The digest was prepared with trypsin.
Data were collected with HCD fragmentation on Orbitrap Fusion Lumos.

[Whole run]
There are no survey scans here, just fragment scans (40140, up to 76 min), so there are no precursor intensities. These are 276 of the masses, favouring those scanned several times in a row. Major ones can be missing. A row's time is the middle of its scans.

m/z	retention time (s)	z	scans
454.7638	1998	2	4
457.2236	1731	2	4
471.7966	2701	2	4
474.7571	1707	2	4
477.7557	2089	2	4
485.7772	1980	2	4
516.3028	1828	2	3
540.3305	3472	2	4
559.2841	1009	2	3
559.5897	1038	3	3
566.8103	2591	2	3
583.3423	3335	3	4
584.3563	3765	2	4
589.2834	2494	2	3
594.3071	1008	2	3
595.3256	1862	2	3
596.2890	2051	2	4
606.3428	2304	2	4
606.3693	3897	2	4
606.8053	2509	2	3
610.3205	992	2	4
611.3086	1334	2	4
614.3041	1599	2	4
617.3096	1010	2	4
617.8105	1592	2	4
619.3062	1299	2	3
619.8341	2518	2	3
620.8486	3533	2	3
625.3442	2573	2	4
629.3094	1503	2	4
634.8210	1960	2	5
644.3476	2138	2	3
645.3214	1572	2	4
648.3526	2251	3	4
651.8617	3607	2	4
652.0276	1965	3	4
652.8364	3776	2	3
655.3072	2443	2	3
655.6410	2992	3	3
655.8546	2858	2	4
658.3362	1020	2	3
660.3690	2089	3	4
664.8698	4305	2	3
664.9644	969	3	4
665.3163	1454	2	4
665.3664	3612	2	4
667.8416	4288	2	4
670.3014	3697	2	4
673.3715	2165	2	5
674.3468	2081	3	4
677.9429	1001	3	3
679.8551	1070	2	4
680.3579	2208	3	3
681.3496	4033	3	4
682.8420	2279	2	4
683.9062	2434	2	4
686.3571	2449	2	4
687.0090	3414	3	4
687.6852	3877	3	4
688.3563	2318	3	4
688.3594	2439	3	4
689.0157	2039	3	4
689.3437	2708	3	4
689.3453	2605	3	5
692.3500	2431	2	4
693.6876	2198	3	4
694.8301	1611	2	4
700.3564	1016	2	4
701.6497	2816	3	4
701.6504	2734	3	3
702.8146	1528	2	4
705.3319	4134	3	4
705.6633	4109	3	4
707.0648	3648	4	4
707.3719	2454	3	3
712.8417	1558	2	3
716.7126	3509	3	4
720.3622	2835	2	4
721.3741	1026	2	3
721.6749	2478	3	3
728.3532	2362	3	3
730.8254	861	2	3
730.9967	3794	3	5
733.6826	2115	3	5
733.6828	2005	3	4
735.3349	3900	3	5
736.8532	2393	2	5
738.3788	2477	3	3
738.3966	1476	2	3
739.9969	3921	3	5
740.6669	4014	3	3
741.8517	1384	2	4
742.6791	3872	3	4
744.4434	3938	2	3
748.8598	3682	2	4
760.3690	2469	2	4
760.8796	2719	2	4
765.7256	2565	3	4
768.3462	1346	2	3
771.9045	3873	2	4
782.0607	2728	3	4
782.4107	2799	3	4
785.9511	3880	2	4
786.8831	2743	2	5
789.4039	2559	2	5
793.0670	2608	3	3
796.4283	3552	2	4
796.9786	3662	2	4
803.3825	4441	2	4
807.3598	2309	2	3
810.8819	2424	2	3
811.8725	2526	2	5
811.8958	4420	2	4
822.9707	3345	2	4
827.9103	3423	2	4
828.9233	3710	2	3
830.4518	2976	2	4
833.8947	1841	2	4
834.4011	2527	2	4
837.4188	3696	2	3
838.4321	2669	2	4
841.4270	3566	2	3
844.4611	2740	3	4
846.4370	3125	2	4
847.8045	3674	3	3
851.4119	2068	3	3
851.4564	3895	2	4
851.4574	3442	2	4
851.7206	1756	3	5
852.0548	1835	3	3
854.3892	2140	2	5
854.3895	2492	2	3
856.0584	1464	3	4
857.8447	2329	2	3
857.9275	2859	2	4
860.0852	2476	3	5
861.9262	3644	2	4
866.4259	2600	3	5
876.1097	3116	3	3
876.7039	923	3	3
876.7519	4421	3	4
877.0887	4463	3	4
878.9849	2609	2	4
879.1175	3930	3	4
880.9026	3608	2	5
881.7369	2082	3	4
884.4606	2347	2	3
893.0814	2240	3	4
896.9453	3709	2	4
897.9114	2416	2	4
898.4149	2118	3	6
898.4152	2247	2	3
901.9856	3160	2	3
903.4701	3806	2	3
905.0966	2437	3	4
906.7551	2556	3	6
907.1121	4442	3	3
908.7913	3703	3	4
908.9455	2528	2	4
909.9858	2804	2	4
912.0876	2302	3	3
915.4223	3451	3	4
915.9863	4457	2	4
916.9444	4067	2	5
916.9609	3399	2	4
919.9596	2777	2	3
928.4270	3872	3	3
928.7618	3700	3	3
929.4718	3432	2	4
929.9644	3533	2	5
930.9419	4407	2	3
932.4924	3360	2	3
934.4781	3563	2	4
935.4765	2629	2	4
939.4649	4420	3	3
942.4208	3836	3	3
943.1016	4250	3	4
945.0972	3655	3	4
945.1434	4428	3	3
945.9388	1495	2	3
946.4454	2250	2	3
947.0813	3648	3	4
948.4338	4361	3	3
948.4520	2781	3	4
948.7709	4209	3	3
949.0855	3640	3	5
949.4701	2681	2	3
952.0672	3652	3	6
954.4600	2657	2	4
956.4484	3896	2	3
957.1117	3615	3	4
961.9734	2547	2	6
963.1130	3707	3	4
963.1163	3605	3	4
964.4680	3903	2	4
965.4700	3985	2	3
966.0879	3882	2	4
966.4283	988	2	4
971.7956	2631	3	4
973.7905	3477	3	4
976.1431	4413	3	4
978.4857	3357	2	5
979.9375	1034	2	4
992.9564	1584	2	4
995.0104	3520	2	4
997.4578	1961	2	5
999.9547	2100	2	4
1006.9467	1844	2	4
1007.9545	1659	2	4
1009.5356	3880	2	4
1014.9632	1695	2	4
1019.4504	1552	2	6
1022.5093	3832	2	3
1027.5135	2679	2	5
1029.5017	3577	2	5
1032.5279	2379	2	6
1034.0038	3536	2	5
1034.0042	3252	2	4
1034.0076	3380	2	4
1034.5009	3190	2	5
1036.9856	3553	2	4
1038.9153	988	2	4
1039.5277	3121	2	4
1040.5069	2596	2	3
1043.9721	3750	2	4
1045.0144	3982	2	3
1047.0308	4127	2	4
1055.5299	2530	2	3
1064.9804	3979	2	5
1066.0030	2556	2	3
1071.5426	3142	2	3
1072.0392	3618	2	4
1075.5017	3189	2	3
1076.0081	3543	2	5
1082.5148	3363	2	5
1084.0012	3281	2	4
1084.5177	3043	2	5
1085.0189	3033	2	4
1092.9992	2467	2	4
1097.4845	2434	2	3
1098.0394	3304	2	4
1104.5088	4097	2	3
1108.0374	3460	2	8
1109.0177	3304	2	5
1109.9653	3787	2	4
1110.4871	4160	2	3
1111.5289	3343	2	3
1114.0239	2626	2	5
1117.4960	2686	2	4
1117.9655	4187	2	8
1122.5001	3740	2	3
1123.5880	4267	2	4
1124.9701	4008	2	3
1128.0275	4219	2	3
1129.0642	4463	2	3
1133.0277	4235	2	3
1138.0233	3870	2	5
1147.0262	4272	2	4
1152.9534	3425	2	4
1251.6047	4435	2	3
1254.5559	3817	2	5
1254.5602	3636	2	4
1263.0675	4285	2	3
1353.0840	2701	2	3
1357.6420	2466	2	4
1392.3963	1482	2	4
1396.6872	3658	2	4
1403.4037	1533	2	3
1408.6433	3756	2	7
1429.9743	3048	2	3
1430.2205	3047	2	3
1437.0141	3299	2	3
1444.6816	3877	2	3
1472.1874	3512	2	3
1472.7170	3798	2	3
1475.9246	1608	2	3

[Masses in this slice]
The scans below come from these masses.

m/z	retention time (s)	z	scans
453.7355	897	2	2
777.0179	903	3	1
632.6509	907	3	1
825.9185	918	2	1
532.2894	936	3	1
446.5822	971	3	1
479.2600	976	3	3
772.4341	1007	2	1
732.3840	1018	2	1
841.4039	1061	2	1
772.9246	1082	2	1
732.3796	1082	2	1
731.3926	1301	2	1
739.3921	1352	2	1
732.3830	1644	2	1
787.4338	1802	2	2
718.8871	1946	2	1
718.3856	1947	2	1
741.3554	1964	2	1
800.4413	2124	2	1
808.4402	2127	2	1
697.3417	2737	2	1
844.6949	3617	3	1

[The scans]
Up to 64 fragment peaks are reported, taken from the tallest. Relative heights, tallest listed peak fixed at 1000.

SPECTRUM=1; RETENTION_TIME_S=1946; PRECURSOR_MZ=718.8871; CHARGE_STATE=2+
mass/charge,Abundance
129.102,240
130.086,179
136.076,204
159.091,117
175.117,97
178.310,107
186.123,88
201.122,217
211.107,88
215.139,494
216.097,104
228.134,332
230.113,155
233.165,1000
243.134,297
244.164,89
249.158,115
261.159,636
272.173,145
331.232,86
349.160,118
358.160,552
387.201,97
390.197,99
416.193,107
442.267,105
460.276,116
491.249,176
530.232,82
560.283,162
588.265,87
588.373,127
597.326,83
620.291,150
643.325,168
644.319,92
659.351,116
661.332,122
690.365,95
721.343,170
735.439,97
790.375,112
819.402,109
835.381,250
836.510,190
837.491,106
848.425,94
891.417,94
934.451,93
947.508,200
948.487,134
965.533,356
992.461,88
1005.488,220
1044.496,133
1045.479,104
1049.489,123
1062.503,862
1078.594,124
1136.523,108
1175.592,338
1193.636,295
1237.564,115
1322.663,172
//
Likeliest peptide: IEDIETFKEALK at M+1, secure
Matched peaks: y(1)-H2O 129.102, y(1)-NH3 130.086, a(2) 215.139, b(2) 243.134, y(3) 331.232, b(3) 358.160, y(4)-H2O 442.267, y(4) 460.276, int. IETF 491.249, y(5) 588.373, y(10)(2+) 597.326, y(6) 735.439, y(8)-H2O 947.508, y(8)-NH3 948.487, y(8) 965.533, y(9) 1078.594, y(10) 1193.636, y(11) 1322.663

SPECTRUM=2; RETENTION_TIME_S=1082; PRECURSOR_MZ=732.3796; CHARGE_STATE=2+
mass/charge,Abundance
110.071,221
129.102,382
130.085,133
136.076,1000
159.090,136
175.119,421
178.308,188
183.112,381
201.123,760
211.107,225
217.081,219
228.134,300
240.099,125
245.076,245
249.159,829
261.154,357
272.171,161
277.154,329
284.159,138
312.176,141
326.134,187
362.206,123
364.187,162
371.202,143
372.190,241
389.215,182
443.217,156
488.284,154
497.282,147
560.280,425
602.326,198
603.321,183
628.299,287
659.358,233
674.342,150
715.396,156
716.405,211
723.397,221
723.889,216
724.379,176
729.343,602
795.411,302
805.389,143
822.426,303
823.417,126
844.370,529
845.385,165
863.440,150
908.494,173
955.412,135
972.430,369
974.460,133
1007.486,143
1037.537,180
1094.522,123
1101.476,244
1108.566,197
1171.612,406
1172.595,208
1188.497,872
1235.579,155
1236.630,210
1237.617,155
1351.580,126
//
Likeliest peptide: VQQAELHTGS[Formyl]LPR, uncertain; alternatively VQQAELHT[Formyl]GSLPR, outside chance
Matched peaks for the first candidate: immonium H 110.071, y(1) 175.119, b(2)-NH3 211.107, b(2) 228.134, y(2) 272.171, y(12)-NH3(2+) 674.342, y(7) 795.411, y(8) 908.494, y(9) 1037.537, y(10) 1108.566, y(11) 1236.630

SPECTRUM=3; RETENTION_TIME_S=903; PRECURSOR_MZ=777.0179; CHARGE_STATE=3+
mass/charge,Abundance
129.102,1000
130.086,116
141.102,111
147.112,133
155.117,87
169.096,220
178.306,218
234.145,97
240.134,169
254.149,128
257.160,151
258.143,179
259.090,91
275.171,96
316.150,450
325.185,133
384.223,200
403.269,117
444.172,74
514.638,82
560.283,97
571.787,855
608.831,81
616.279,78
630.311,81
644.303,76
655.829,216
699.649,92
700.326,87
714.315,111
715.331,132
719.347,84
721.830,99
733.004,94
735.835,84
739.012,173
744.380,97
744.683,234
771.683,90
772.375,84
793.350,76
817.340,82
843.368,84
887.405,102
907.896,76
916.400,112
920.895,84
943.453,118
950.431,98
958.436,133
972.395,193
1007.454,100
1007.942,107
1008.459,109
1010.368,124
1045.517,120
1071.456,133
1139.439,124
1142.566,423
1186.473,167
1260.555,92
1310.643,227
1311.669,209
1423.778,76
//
Likeliest peptide: none found

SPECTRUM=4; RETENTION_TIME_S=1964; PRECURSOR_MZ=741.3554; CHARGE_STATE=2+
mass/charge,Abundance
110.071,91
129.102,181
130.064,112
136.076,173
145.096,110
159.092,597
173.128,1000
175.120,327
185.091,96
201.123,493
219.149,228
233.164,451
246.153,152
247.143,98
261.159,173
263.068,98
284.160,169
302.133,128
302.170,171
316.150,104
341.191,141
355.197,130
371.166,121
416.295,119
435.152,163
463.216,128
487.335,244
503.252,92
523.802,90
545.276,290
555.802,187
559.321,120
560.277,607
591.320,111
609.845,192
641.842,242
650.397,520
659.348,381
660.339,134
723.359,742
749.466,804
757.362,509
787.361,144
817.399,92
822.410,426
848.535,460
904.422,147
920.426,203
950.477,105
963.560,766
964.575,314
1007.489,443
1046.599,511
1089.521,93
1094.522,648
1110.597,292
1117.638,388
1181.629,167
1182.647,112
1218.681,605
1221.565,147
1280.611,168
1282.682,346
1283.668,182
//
Likeliest peptide: FLSDVYPDGFKGH, favoured
Matched peaks: immonium H 110.071, immonium Y 136.076, a(2) 233.164, b(2) 261.159, y(3) 341.191, b(4) 463.216, y(5) 545.276, y(7) 757.362, b(7) 822.410, y(8) 920.426, y(11) 1221.565

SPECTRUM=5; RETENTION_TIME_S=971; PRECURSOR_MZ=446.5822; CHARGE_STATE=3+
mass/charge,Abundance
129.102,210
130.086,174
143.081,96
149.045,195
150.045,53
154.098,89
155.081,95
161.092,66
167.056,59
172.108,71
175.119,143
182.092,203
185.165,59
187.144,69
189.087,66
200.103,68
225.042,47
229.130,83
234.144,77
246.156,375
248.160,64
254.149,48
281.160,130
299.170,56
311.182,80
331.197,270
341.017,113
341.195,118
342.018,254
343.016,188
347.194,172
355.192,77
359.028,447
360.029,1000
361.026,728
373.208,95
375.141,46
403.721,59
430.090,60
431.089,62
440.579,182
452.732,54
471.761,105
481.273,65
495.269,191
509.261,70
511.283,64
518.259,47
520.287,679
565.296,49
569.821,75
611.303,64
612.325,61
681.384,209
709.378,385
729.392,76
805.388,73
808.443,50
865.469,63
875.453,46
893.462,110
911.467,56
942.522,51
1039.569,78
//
Likeliest peptide: QAVPGRPGPFPSK, secure
Matched peaks: y(1)-H2O 129.102, y(1)-NH3 130.086, a(2) 172.108, b(2)-H2O 182.092, b(2) 200.103, y(2) 234.144, int. VPG 254.149, b(3)-H2O 281.160, b(3) 299.170, int. PGR 311.182, y(3) 331.197, y(10)(3+) 347.194, b(8)-H2O(2+) 373.208, precursor-H2O(3+) 440.579, y(9)(2+) 471.761, b(10)-H2O(2+) 495.269, y(10)-H2O(2+) 511.283, y(10)(2+) 520.287, y(11)(2+) 569.821, y(7) 729.392, y(9) 942.522, y(10) 1039.569

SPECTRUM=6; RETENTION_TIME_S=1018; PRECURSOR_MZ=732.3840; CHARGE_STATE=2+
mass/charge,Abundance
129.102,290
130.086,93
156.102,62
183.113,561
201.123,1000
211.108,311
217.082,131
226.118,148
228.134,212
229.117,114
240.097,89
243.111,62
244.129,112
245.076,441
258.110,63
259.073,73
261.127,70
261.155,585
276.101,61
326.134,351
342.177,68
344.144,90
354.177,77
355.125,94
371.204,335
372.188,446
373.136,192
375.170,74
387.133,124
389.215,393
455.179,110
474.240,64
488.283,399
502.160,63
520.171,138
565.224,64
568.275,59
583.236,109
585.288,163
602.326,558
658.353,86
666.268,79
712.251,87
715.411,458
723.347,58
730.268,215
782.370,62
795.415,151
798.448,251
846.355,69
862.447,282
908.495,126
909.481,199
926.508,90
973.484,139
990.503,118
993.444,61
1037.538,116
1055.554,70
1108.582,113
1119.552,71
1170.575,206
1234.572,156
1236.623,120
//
Likeliest peptide: VQQAELHTGS[Formyl]LPR, outside chance; alternatively VQQAELHT[Formyl]GSLPR, outside chance
Matched peaks for the first candidate: b(2)-NH3 211.108, b(2) 228.134, y(6) 658.353, y(7) 795.415, y(8) 908.495, y(9) 1037.538, y(10) 1108.582, y(11) 1236.623

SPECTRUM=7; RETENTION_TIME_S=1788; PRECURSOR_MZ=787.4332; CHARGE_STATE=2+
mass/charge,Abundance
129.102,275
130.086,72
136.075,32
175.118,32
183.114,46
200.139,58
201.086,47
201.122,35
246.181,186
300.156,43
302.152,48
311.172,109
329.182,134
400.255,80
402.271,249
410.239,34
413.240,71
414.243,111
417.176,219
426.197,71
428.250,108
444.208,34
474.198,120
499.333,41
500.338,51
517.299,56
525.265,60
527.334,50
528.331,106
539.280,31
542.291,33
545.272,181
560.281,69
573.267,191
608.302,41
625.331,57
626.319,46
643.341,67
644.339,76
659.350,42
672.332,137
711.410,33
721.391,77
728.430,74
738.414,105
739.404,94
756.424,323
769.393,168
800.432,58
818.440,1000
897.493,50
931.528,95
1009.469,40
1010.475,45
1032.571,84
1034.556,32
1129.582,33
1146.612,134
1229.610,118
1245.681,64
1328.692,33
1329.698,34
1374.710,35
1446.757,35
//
Likeliest peptide: KAEVNTIPGFDGVVK, secure
Matched peaks: y(1)-H2O 129.102, y(1)-NH3 130.086, b(2)-NH3 183.114, b(2) 200.139, int. AE 201.086, y(2) 246.181, int. AEV 300.156, int. PGF 302.152, b(3)-H2O 311.172, b(3) 329.182, a(4) 400.255, y(4) 402.271, b(4)-H2O 410.239, int. PGFD 417.176, b(4) 428.250, int. EVNT 444.208, int. PGFDG 474.198, y(5) 517.299, b(5)-NH3 525.265, b(5) 542.291, int. PGFDGV 573.267, b(6)-H2O 625.331, b(6)-NH3 626.319, b(6) 643.341, y(7) 721.391, a(7) 728.430, b(7)-H2O 738.414, b(7)-NH3 739.404, b(7) 756.424, y(8)-H2O 800.432, y(8) 818.440, y(9) 931.528, y(10) 1032.571, y(11)-NH3 1129.582, y(11) 1146.612, b(12) 1229.610, y(12) 1245.681, b(13) 1328.692, b(13) isotope 1329.698

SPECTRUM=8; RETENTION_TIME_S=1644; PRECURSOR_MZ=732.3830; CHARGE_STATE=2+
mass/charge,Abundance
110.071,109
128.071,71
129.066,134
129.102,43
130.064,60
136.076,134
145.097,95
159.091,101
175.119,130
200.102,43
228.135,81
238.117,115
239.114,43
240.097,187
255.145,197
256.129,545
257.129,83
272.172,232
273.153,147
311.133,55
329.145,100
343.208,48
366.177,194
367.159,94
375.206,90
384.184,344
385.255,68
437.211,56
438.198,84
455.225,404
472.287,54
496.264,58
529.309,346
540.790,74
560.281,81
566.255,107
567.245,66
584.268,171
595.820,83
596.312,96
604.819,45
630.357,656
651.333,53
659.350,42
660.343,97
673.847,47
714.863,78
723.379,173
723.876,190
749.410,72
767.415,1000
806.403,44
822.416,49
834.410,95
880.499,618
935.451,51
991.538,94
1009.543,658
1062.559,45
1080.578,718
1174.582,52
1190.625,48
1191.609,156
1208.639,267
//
Likeliest peptide: [Formyl]-VQQAELHTGSLPR, favoured
Matched peaks: immonium H 110.071, b(1) 128.071, y(1) 175.119, int. QA 200.102, a(2) 228.135, b(2)-H2O 238.117, int. HT 239.114, y(2)-NH3 255.145, b(2) 256.129, y(2) 272.172, int. QAE-H2O 311.133, int. QAE 329.145, b(3)-H2O 366.177, b(3)-NH3 367.159, y(7)-H2O(2+) 375.206, b(3) 384.184, y(3) 385.255, b(4)-H2O 437.211, b(4)-NH3 438.198, b(4) 455.225, y(4) 472.287, y(5) 529.309, y(10)(2+) 540.790, b(5)-H2O 566.255, b(5)-NH3 567.245, b(5) 584.268, y(11)-H2O(2+) 595.820, y(11)-NH3(2+) 596.312, y(11)(2+) 604.819, y(6) 630.357, y(12)-NH3(2+) 660.343, precursor-H2O(2+) 723.379, precursor-NH3(2+) 723.876, y(7)-H2O 749.410, y(7) 767.415, b(7) 834.410, y(8) 880.499, b(8) 935.451, y(9)-H2O 991.538, y(9) 1009.543, y(10)-H2O 1062.559, y(10) 1080.578, b(11)-H2O 1174.582, y(11)-H2O 1190.625, y(11)-NH3 1191.609, y(11) 1208.639

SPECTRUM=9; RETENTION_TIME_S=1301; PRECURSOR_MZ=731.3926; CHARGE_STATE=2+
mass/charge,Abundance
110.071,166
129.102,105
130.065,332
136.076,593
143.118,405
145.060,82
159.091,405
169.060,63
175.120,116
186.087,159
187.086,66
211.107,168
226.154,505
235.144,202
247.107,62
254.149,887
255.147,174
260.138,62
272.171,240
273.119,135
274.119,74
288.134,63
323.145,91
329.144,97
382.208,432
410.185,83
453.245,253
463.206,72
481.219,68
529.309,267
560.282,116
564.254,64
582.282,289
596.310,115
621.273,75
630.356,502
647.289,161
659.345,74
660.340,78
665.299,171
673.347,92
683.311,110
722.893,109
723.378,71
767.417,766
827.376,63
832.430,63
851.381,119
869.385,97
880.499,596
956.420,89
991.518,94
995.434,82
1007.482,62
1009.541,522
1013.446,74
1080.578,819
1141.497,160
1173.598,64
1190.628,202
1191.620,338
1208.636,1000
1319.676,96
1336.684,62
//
Likeliest peptide: [Delta:H(2)C(2)]-VQQAELHTGSLPR, probable
Matched peaks: immonium H 110.071, int. GS 145.060, y(1) 175.120, a(2) 226.154, b(2) 254.149, y(2)-NH3 255.147, y(2) 272.171, int. QAE 329.144, b(3) 382.208, b(4) 453.245, y(5) 529.309, b(5) 582.282, y(11)-NH3(2+) 596.310, y(6) 630.356, y(12)-NH3(2+) 660.340, y(7) 767.417, b(7) 832.430, y(8) 880.499, y(9) 1009.541, y(10) 1080.578, b(11)-NH3 1173.598, y(11)-NH3 1191.620, y(11) 1208.636, y(12)-NH3 1319.676, y(12) 1336.684

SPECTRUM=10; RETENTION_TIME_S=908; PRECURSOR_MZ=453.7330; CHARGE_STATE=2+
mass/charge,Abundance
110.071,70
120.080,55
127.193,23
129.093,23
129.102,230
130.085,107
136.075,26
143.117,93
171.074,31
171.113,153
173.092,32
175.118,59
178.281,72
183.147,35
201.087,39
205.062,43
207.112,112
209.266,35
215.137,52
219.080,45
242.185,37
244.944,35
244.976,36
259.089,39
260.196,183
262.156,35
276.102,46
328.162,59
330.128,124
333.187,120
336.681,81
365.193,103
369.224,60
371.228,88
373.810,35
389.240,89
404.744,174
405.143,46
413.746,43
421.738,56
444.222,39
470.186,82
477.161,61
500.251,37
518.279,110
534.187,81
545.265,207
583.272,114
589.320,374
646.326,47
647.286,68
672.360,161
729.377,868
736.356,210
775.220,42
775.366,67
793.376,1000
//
Likeliest peptide: IGM[Oxidation]AEEIK, secure
Matched peaks: y(1)-H2O 129.102, y(1)-NH3 130.085, a(2) 143.117, b(2) 171.113, y(2)-H2O 242.185, y(2) 260.196, int. GM[Oxidation]A 276.102, int. AEE 330.128, y(3)-H2O 371.228, y(3) 389.240, int. GM[Oxidation]AE 405.143, int. M[Oxidation]AEE 477.161, y(4) 518.279, b(6)-CH4SO 583.272, y(5) 589.320, y(6)-CH4SO 672.360, y(7)-CH4SO 729.377, y(6) 736.356, y(7)-H2O 775.366, y(7) 793.376

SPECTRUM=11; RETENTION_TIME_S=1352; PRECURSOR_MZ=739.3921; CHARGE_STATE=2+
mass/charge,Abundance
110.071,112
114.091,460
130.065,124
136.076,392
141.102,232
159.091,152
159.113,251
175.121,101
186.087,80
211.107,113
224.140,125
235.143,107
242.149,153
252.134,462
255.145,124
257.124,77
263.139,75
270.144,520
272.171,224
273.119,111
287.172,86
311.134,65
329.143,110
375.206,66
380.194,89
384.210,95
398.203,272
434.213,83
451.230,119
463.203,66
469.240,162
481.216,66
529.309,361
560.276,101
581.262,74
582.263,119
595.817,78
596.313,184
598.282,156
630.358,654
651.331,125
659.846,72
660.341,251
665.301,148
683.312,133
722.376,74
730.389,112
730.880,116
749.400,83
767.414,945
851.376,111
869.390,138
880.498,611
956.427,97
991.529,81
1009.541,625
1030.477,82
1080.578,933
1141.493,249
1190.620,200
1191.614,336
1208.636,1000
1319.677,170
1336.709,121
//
Relative to scan 9, this peptide measures about 16.00 Da heavier. Shared peaks include that scan's y(2), y(5), y(6), y(7), y(8), y(9), y(10) and y(11). Moved by the same mass: that scan's b(2) to 270.144, b(3) to 398.203, b(4) to 469.240, b(5) to 598.282.
Likeliest peptide: [Acetyl]-VQQAELHTGSLPR, favoured
Matched peaks: immonium H 110.071, a(1) 114.091, y(1) 175.121, a(2) 242.149, b(2)-H2O 252.134, y(2)-NH3 255.145, int. QQ 257.124, b(2) 270.144, y(2) 272.171, int. QAE-H2O 311.134, int. QAE 329.143, y(7)-H2O(2+) 375.206, b(3)-H2O 380.194, y(7)(2+) 384.210, b(3) 398.203, b(4)-H2O 451.230, b(4) 469.240, y(5) 529.309, b(5)-NH3 581.262, y(11)-H2O(2+) 595.817, y(11)-NH3(2+) 596.313, b(5) 598.282, y(6) 630.358, y(12)-H2O(2+) 659.846, y(12)-NH3(2+) 660.341, precursor-H2O(2+) 730.389, precursor-NH3(2+) 730.880, y(7)-H2O 749.400, y(7) 767.414, y(8) 880.498, y(9)-H2O 991.529, y(9) 1009.541, y(10) 1080.578, y(11)-H2O 1190.620, y(11)-NH3 1191.614, y(11) 1208.636, y(12)-NH3 1319.677

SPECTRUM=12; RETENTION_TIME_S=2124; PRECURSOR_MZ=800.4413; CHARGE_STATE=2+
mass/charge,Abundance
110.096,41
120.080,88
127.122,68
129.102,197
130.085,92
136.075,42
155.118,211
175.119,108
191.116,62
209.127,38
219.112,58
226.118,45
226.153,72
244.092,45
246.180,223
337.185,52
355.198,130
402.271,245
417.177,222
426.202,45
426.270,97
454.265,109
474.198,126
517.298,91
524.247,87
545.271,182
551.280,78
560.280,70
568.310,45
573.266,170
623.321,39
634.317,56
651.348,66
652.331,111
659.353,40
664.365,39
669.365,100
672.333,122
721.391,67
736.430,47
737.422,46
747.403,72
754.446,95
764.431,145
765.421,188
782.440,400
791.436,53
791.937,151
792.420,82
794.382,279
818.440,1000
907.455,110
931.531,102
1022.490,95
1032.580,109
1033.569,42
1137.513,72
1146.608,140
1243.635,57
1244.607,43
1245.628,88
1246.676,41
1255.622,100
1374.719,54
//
Relative to scan 7, this peptide measures about 26.02 Da heavier. The peaks in common include scan 7's y(2), y(4), y(5), y(7), y(8), y(9), y(10) and y(11). Shifted by that mass: scan 7's b(2) to 226.153, b(3) to 355.198, b(4) to 454.265, b(5) to 568.310, b(6) to 669.365.
Likeliest peptide: [Delta:H(2)C(2)]-KAEVNTIPGFDGVVK, probable
Matched peaks: immonium F 120.080, a(1) 127.122, y(1)-H2O 129.102, y(1)-NH3 130.085, b(1) 155.118, b(2)-NH3 209.127, b(2) 226.153, y(2) 246.180, b(3)-H2O 337.185, b(3) 355.198, y(4) 402.271, int. PGFD 417.177, a(4) 426.270, b(4) 454.265, int. PGFDG 474.198, y(5) 517.298, b(5)-NH3 551.280, b(5) 568.310, int. PGFDGV 573.266, b(6)-H2O 651.348, b(6)-NH3 652.331, y(6) 664.365, b(6) 669.365, y(7) 721.391, a(7) 754.446, b(7)-H2O 764.431, b(7)-NH3 765.421, b(7) 782.440, precursor-H2O(2+) 791.436, precursor-NH3(2+) 791.937, y(8) 818.440, y(9) 931.531, y(10) 1032.580, y(11) 1146.608, b(12) 1255.622, y(13) 1374.719

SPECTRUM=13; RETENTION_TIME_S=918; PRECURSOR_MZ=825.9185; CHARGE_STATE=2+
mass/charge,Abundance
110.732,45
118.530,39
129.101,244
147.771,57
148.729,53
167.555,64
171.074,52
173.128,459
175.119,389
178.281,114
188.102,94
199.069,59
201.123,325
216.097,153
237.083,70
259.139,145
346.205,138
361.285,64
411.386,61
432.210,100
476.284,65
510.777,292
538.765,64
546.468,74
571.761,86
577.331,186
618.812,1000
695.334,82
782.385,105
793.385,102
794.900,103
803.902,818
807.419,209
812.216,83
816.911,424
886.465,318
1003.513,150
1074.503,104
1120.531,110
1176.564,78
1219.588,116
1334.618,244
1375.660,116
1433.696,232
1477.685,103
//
Likeliest peptide: TVVDSEGRTETTVTR, secure
Matched peaks: a(2) 173.128, y(1) 175.119, b(2) 201.123, y(2)-NH3 259.139, y(4) 476.284, y(9)(2+) 510.777, y(5) 577.331, y(11)(2+) 618.812, y(7) 807.419, precursor-H2O(2+) 816.911, y(9)-NH3 1003.513, b(10) 1074.503, y(11)-NH3 1219.588, y(12)-NH3 1334.618, b(13) 1375.660, y(13)-NH3 1433.696

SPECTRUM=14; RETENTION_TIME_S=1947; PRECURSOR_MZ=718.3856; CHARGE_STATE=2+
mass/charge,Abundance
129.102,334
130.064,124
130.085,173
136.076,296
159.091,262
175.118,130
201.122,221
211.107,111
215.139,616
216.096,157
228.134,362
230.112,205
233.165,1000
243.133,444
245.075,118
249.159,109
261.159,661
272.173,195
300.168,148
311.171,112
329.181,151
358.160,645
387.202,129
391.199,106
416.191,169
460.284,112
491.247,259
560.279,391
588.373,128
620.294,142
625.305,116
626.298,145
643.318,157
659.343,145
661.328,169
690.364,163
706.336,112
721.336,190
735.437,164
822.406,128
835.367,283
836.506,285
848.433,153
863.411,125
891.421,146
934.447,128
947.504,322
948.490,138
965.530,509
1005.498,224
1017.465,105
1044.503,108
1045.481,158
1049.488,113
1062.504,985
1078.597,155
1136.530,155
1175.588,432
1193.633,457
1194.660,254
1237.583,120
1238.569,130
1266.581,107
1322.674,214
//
Likeliest peptide: IEDIETFKEALK, secure
Matched peaks: y(1)-H2O 129.102, y(1)-NH3 130.085, a(2) 215.139, b(2) 243.133, int. KEA-H2O 311.171, int. KEA 329.181, b(3) 358.160, y(4) 460.284, y(5) 588.373, y(6) 735.437, y(8)-H2O 947.504, y(8)-NH3 948.490, y(8) 965.530, y(9) 1078.597, y(10) 1193.633, y(11) 1322.674
Further peaks fit a co-eluting peptide: LFIGGLNTETNEK (2+, m/z 718.37): b(2) 261.159, y(4) 491.247, y(6) 721.336, y(10) 1062.504, y(11) 1175.588

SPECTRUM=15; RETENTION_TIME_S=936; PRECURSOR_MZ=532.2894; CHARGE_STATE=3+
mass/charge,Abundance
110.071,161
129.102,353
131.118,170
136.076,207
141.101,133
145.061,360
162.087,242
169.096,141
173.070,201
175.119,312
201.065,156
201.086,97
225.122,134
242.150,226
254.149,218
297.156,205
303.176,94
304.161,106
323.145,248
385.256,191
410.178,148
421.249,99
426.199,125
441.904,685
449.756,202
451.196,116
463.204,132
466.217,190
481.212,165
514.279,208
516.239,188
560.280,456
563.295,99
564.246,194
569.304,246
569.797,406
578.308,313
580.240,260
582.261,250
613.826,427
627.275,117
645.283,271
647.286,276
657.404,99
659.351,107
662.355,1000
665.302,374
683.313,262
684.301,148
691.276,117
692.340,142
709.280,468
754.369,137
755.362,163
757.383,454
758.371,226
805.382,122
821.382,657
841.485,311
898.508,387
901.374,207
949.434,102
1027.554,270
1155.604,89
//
Likeliest peptide: GTLPAQEGPSGSKPLR, secure
Matched peaks: y(1) 175.119, b(3)-H2O 254.149, int. PAQ 297.156, y(3) 385.256, y(8)(2+) 421.249, int. PAQE 426.199, y(13)(3+) 441.904, y(9)(2+) 449.756, y(10)(2+) 514.279, y(11)-H2O(2+) 569.304, y(11)-NH3(2+) 569.797, y(11)(2+) 578.308, y(12)(2+) 613.826, y(6) 657.404, y(13)(2+) 662.355, b(8) 754.369, y(8) 841.485, y(9) 898.508, y(10) 1027.554, y(11) 1155.604

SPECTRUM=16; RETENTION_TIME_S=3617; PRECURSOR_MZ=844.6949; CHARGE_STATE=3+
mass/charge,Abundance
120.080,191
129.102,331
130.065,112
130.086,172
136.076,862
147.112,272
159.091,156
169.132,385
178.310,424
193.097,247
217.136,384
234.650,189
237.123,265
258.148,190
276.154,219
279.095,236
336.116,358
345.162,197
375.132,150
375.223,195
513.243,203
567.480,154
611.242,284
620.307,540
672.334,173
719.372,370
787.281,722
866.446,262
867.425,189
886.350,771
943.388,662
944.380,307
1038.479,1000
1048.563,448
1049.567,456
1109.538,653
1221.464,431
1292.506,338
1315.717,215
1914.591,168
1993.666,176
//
Likeliest peptide: IMQSSSEVGYDAMAGDFVNMVEK with an aluminium ion in place of three protons (+23.958 Da); the site is not settled, probable
Matched peaks: immonium F 120.080, y(1)-H2O 129.102, y(1)-NH3 130.086, immonium Y 136.076, y(1) 147.112, a(2) 217.136, y(2)-H2O 258.148, y(2) 276.154, int. YD 279.095, int. GYD 336.116, int. MAGD 375.132, y(3) 375.223, y(5) 620.307, y(6) 719.372, b(7) 787.281, y(7) 866.446, b(8) 886.350, b(9) 943.388, y(9) 1038.479, y(10) 1109.538, b(11) 1221.464, b(12) 1292.506

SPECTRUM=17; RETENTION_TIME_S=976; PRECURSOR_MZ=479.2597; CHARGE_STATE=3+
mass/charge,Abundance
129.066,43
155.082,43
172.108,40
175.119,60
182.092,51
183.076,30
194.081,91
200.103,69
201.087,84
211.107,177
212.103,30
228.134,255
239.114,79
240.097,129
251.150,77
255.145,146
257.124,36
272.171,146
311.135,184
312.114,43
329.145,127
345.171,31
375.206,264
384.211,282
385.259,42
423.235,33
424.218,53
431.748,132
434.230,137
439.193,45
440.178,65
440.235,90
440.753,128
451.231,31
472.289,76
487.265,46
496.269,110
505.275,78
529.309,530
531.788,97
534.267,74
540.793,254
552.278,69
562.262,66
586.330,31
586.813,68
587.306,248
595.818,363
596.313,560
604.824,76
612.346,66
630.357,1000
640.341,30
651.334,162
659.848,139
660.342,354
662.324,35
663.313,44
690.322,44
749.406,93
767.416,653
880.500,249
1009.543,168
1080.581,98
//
Compared with scan 9, this peptide measures about 26.01 Da lighter. The peaks in common include that scan's y(1), y(2), y(5), y(6), y(7), y(8), y(9) and y(10). Shifted by that mass: that scan's b(2) to 228.134.
Likeliest peptide: VQQAELHTGSLPR, secure
Matched peaks: int. QA-CO 172.108, y(1) 175.119, int. AE-H2O 183.076, int. QA 200.103, int. AE 201.087, b(2)-NH3 211.107, b(2) 228.134, int. HT 239.114, int. LH 251.150, y(2)-NH3 255.145, int. QQ 257.124, y(2) 272.171, int. QAE-H2O 311.135, int. QAE 329.145, y(7)-H2O(2+) 375.206, y(7)(2+) 384.211, y(3) 385.259, y(8)-H2O(2+) 431.748, y(8)(2+) 440.753, int. AELH 451.231, y(4) 472.289, y(9)-H2O(2+) 496.269, y(9)(2+) 505.275, y(5) 529.309, y(10)-H2O(2+) 531.788, y(10)(2+) 540.793, y(11)-H2O(2+) 595.818, y(11)-NH3(2+) 596.313, y(11)(2+) 604.824, y(6)-H2O 612.346, y(6) 630.357, y(12)-H2O(2+) 659.848, y(12)-NH3(2+) 660.342, y(7)-H2O 749.406, y(7) 767.416, y(8) 880.500, y(9) 1009.543, y(10) 1080.581

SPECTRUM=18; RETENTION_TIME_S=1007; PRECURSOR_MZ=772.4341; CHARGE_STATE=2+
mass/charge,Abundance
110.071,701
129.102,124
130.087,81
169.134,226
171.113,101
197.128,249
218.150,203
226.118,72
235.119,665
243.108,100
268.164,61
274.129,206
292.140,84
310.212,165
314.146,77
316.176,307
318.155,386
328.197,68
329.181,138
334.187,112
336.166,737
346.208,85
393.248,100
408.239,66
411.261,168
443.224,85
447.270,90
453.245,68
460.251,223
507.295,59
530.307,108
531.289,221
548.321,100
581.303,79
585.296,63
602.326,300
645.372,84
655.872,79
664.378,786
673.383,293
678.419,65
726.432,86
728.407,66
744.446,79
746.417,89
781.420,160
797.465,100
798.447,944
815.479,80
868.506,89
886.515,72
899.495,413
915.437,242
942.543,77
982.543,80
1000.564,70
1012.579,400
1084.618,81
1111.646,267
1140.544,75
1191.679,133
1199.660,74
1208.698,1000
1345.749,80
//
Likeliest peptide: TPHPVLTPVAANQAK, secure
Matched peaks: immonium H 110.071, y(1)-H2O 129.102, y(1)-NH3 130.087, int. PV-CO 169.134, a(2) 171.113, int. PV 197.128, y(2) 218.150, int. PH 235.119, int. NQ 243.108, int. PVA 268.164, int. PVL 310.212, int. ANQ 314.146, b(3)-H2O 318.155, y(3)-H2O 328.197, y(3)-NH3 329.181, int. HPV 334.187, b(3) 336.166, y(3) 346.208, int. PVLT 411.261, y(4)-NH3 443.224, int. HPVL 447.270, int. PVAAN 453.245, y(4) 460.251, b(10)(2+) 507.295, y(5) 531.289, int. PVAANQ 581.303, y(6)-NH3 585.296, y(6) 602.326, b(6) 645.372, y(13)-H2O(2+) 664.378, y(13)(2+) 673.383, b(7)-H2O 728.407, b(7) 746.417, y(8)-NH3 781.420, y(8) 798.447, y(9) 899.495, b(9) 942.543, y(10) 1012.579, b(11) 1084.618, y(11) 1111.646, y(12)-NH3 1191.679, y(12) 1208.698, y(13) 1345.749

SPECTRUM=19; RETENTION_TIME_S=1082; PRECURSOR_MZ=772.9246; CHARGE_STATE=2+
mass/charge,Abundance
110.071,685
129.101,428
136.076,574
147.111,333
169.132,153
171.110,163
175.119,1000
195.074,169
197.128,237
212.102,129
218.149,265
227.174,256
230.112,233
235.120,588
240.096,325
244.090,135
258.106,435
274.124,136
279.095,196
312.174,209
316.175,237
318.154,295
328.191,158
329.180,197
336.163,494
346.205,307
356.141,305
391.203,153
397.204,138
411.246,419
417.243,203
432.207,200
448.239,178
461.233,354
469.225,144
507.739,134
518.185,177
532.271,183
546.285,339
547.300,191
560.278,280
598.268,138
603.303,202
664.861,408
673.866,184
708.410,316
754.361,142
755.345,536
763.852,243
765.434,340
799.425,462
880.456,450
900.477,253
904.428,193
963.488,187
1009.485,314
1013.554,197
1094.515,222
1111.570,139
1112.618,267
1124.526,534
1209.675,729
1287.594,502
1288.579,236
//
Compared with scan 18, this peptide measures about 0.98 Da heavier. Shared peaks include scan 18's b(3), y(2) and y(3). Shifted by that mass: that scan's y(4) to 461.233, y(5) to 532.271, y(6) to 603.303, y(8) to 799.425, y(9) to 900.477.
Likeliest peptide: TPHPVLTPVAAN[Deamidated]QAK, secure
Matched peaks: immonium H 110.071, y(1)-H2O 129.101, y(1) 147.111, a(2) 171.110, y(2) 218.149, int. AAN[Deamidated] 258.106, b(3)-H2O 318.154, y(3)-NH3 329.180, b(3) 336.163, y(3) 346.205, y(4) 461.233, y(5) 532.271, y(6) 603.303, y(13)-H2O(2+) 664.861, y(13)(2+) 673.866, y(8) 799.425, y(9) 900.477, y(10) 1013.554, y(11) 1112.618, y(12) 1209.675

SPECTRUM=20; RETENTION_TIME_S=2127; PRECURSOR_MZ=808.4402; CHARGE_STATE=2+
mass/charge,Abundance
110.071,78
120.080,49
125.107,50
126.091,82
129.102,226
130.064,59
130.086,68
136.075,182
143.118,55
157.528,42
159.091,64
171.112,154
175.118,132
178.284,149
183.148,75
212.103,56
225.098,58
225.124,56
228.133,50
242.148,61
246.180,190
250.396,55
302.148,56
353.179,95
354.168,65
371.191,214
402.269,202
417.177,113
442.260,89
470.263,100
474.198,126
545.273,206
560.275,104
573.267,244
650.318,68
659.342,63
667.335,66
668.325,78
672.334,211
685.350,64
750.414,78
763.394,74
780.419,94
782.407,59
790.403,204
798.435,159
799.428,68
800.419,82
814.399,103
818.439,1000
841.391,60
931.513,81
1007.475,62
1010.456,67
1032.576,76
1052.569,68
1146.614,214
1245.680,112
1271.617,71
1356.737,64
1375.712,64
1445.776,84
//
Compared with scan 7, the neutral mass is about 42.01 Da heavier. Recurring here: scan 7's y(2), y(4), y(8), y(9), y(10), y(11) and y(12). Shifted by that mass: scan 7's b(2) to 242.148, b(3) to 371.191, b(4) to 470.263, b(6) to 685.350, b(7) to 798.435.
Likeliest peptide: [Acetyl]-KAEVNTIPGFDGVVK, probable
Matched peaks: immonium F 120.080, y(1)-H2O 129.102, y(1)-NH3 130.086, a(1) 143.118, b(1) 171.112, b(2)-NH3 225.124, b(2) 242.148, y(2) 246.180, int. PGF 302.148, b(3)-H2O 353.179, b(3)-NH3 354.168, b(3) 371.191, y(4) 402.269, int. PGFD 417.177, b(4) 470.263, int. PGFDG 474.198, int. PGFDGV 573.267, b(6)-H2O 667.335, b(6)-NH3 668.325, b(6) 685.350, b(7)-H2O 780.419, b(7) 798.435, precursor-H2O(2+) 799.428, y(8)-H2O 800.419, y(8) 818.439, y(9) 931.513, y(10) 1032.576, y(11) 1146.614, y(12) 1245.680, b(12) 1271.617, y(14) 1445.776

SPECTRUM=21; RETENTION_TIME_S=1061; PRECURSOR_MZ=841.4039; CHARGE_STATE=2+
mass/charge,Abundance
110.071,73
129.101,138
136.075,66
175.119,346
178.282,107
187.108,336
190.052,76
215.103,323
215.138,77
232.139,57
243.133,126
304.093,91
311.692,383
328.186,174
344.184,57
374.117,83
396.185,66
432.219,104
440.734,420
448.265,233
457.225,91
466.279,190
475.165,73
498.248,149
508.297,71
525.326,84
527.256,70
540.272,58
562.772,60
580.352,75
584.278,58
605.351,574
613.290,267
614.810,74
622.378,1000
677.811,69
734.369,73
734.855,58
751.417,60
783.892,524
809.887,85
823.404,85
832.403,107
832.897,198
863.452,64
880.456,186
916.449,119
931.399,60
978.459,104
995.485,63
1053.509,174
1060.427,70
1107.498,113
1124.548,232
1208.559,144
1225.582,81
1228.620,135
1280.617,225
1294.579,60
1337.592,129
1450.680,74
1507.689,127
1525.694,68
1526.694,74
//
Likeliest peptide: DVLETEDEEPPPRR, secure
Matched peaks: y(1) 175.119, a(2) 187.108, b(2) 215.103, int. LE-CO 215.138, int. LE 243.133, b(3) 328.186, int. LET 344.184, int. EDE 374.117, y(7)-NH3(2+) 432.219, y(7)(2+) 440.734, int. PPPR 448.265, b(4) 457.225, int. ETED 475.165, y(8)(2+) 498.248, y(4)-NH3 508.297, y(4) 525.326, b(5)-H2O 540.272, y(9)(2+) 562.772, y(5)-NH3 605.351, y(10)(2+) 613.290, y(5) 622.378, y(11)(2+) 677.811, y(12)(2+) 734.369, y(6) 751.417, y(13)(2+) 783.892, precursor-H2O(2+) 832.403, precursor-NH3(2+) 832.897, y(7) 880.456, b(8) 931.399, y(8)-NH3 978.459, y(8) 995.485, b(9) 1060.427, y(9)-NH3 1107.498, y(9) 1124.548, y(10)-NH3 1208.559, y(10) 1225.582, y(11)-NH3 1337.592, y(12)-NH3 1450.680, b(13) 1507.689

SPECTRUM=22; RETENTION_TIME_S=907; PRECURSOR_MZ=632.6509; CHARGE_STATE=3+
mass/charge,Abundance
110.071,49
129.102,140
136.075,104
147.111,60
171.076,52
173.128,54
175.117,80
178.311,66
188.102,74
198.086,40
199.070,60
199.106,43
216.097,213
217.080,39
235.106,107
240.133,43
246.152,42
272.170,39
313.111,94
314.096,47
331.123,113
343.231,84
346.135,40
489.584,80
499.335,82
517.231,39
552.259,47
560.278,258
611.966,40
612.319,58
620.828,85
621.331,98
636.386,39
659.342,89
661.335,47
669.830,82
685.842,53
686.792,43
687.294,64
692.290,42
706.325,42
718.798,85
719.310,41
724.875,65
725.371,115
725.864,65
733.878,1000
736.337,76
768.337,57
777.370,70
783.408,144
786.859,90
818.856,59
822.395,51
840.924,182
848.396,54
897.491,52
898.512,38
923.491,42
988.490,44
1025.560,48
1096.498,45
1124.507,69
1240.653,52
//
Likeliest peptide: NTDVPESQQNFHRPVK, secure
Matched peaks: immonium H 110.071, y(1)-H2O 129.102, y(1) 147.111, a(2) 188.102, b(2)-H2O 198.086, b(2)-NH3 199.070, b(2) 216.097, int. TD 217.080, b(3)-H2O 313.111, b(3)-NH3 314.096, b(3) 331.123, y(3) 343.231, y(4) 499.335, y(10)-NH3(2+) 612.319, y(10)(2+) 620.828, y(10)(2+) isotope 621.331, y(5) 636.386, y(12)-H2O(2+) 724.875, y(12)-NH3(2+) 725.371, y(12)(2+) 733.878, b(13)(2+) 777.370, y(13)(2+) 783.408, y(14)(2+) 840.924, y(7) 897.491, y(8) 1025.560, y(10) 1240.653

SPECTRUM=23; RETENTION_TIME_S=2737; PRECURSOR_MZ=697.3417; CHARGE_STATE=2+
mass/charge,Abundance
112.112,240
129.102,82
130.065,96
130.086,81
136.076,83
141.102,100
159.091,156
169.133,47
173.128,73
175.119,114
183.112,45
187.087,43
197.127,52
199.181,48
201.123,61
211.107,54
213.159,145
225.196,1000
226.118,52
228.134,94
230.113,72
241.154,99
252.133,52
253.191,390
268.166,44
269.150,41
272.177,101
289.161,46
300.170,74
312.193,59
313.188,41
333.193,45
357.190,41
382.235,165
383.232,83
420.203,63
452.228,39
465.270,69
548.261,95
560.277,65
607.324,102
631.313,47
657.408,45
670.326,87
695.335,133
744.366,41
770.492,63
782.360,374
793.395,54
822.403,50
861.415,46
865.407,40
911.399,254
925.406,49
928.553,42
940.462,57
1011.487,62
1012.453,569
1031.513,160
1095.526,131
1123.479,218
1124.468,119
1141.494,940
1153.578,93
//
Likeliest peptide: [Delta:H(2)C(2)]-LLETESFQMNR, favoured
Matched peaks: a(1) 112.112, y(1) 175.119, a(2) 225.196, b(2) 253.191, y(2) 289.161, b(3) 382.235, y(3) 420.203, b(4)-H2O 465.270, y(4) 548.261, y(5) 695.335, y(6) 782.360, y(7) 911.399, y(8) 1012.453, y(9)-H2O 1123.479, y(9)-NH3 1124.468, y(9) 1141.494

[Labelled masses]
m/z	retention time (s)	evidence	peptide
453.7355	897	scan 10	IGM[Oxidation]AEEIK
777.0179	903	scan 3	unlabelled
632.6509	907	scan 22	NTDVPESQQNFHRPVK
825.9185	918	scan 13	TVVDSEGRTETTVTR
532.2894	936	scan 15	GTLPAQEGPSGSKPLR
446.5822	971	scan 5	QAVPGRPGPFPSK
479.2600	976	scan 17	VQQAELHTGSLPR
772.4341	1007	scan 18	TPHPVLTPVAANQAK
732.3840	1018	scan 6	VQQAELHTGS[Formyl]LPR (only a guess)
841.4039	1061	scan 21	DVLETEDEEPPPRR
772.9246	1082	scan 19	TPHPVLTPVAAN[Deamidated]QAK
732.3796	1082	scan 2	VQQAELHTGS[Formyl]LPR (site uncertain)
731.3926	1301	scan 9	[Delta:H(2)C(2)]-VQQAELHTGSLPR
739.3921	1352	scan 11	[Acetyl]-VQQAELHTGSLPR (uncertain)
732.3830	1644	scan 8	[Formyl]-VQQAELHTGSLPR (uncertain)
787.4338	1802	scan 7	KAEVNTIPGFDGVVK
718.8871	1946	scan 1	IEDIETFKEALK at M+1
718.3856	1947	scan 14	IEDIETFKEALK
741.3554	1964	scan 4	FLSDVYPDGFKGH (uncertain)
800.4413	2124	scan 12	[Delta:H(2)C(2)]-KAEVNTIPGFDGVVK
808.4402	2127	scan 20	[Acetyl]-KAEVNTIPGFDGVVK
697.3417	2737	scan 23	[Delta:H(2)C(2)]-LLETESFQMNR (uncertain)
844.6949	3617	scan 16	IMQSSSEVGYDAMAGDFVNMVEK + an aluminium ion in place of three protons (+23.958 Da) (site open)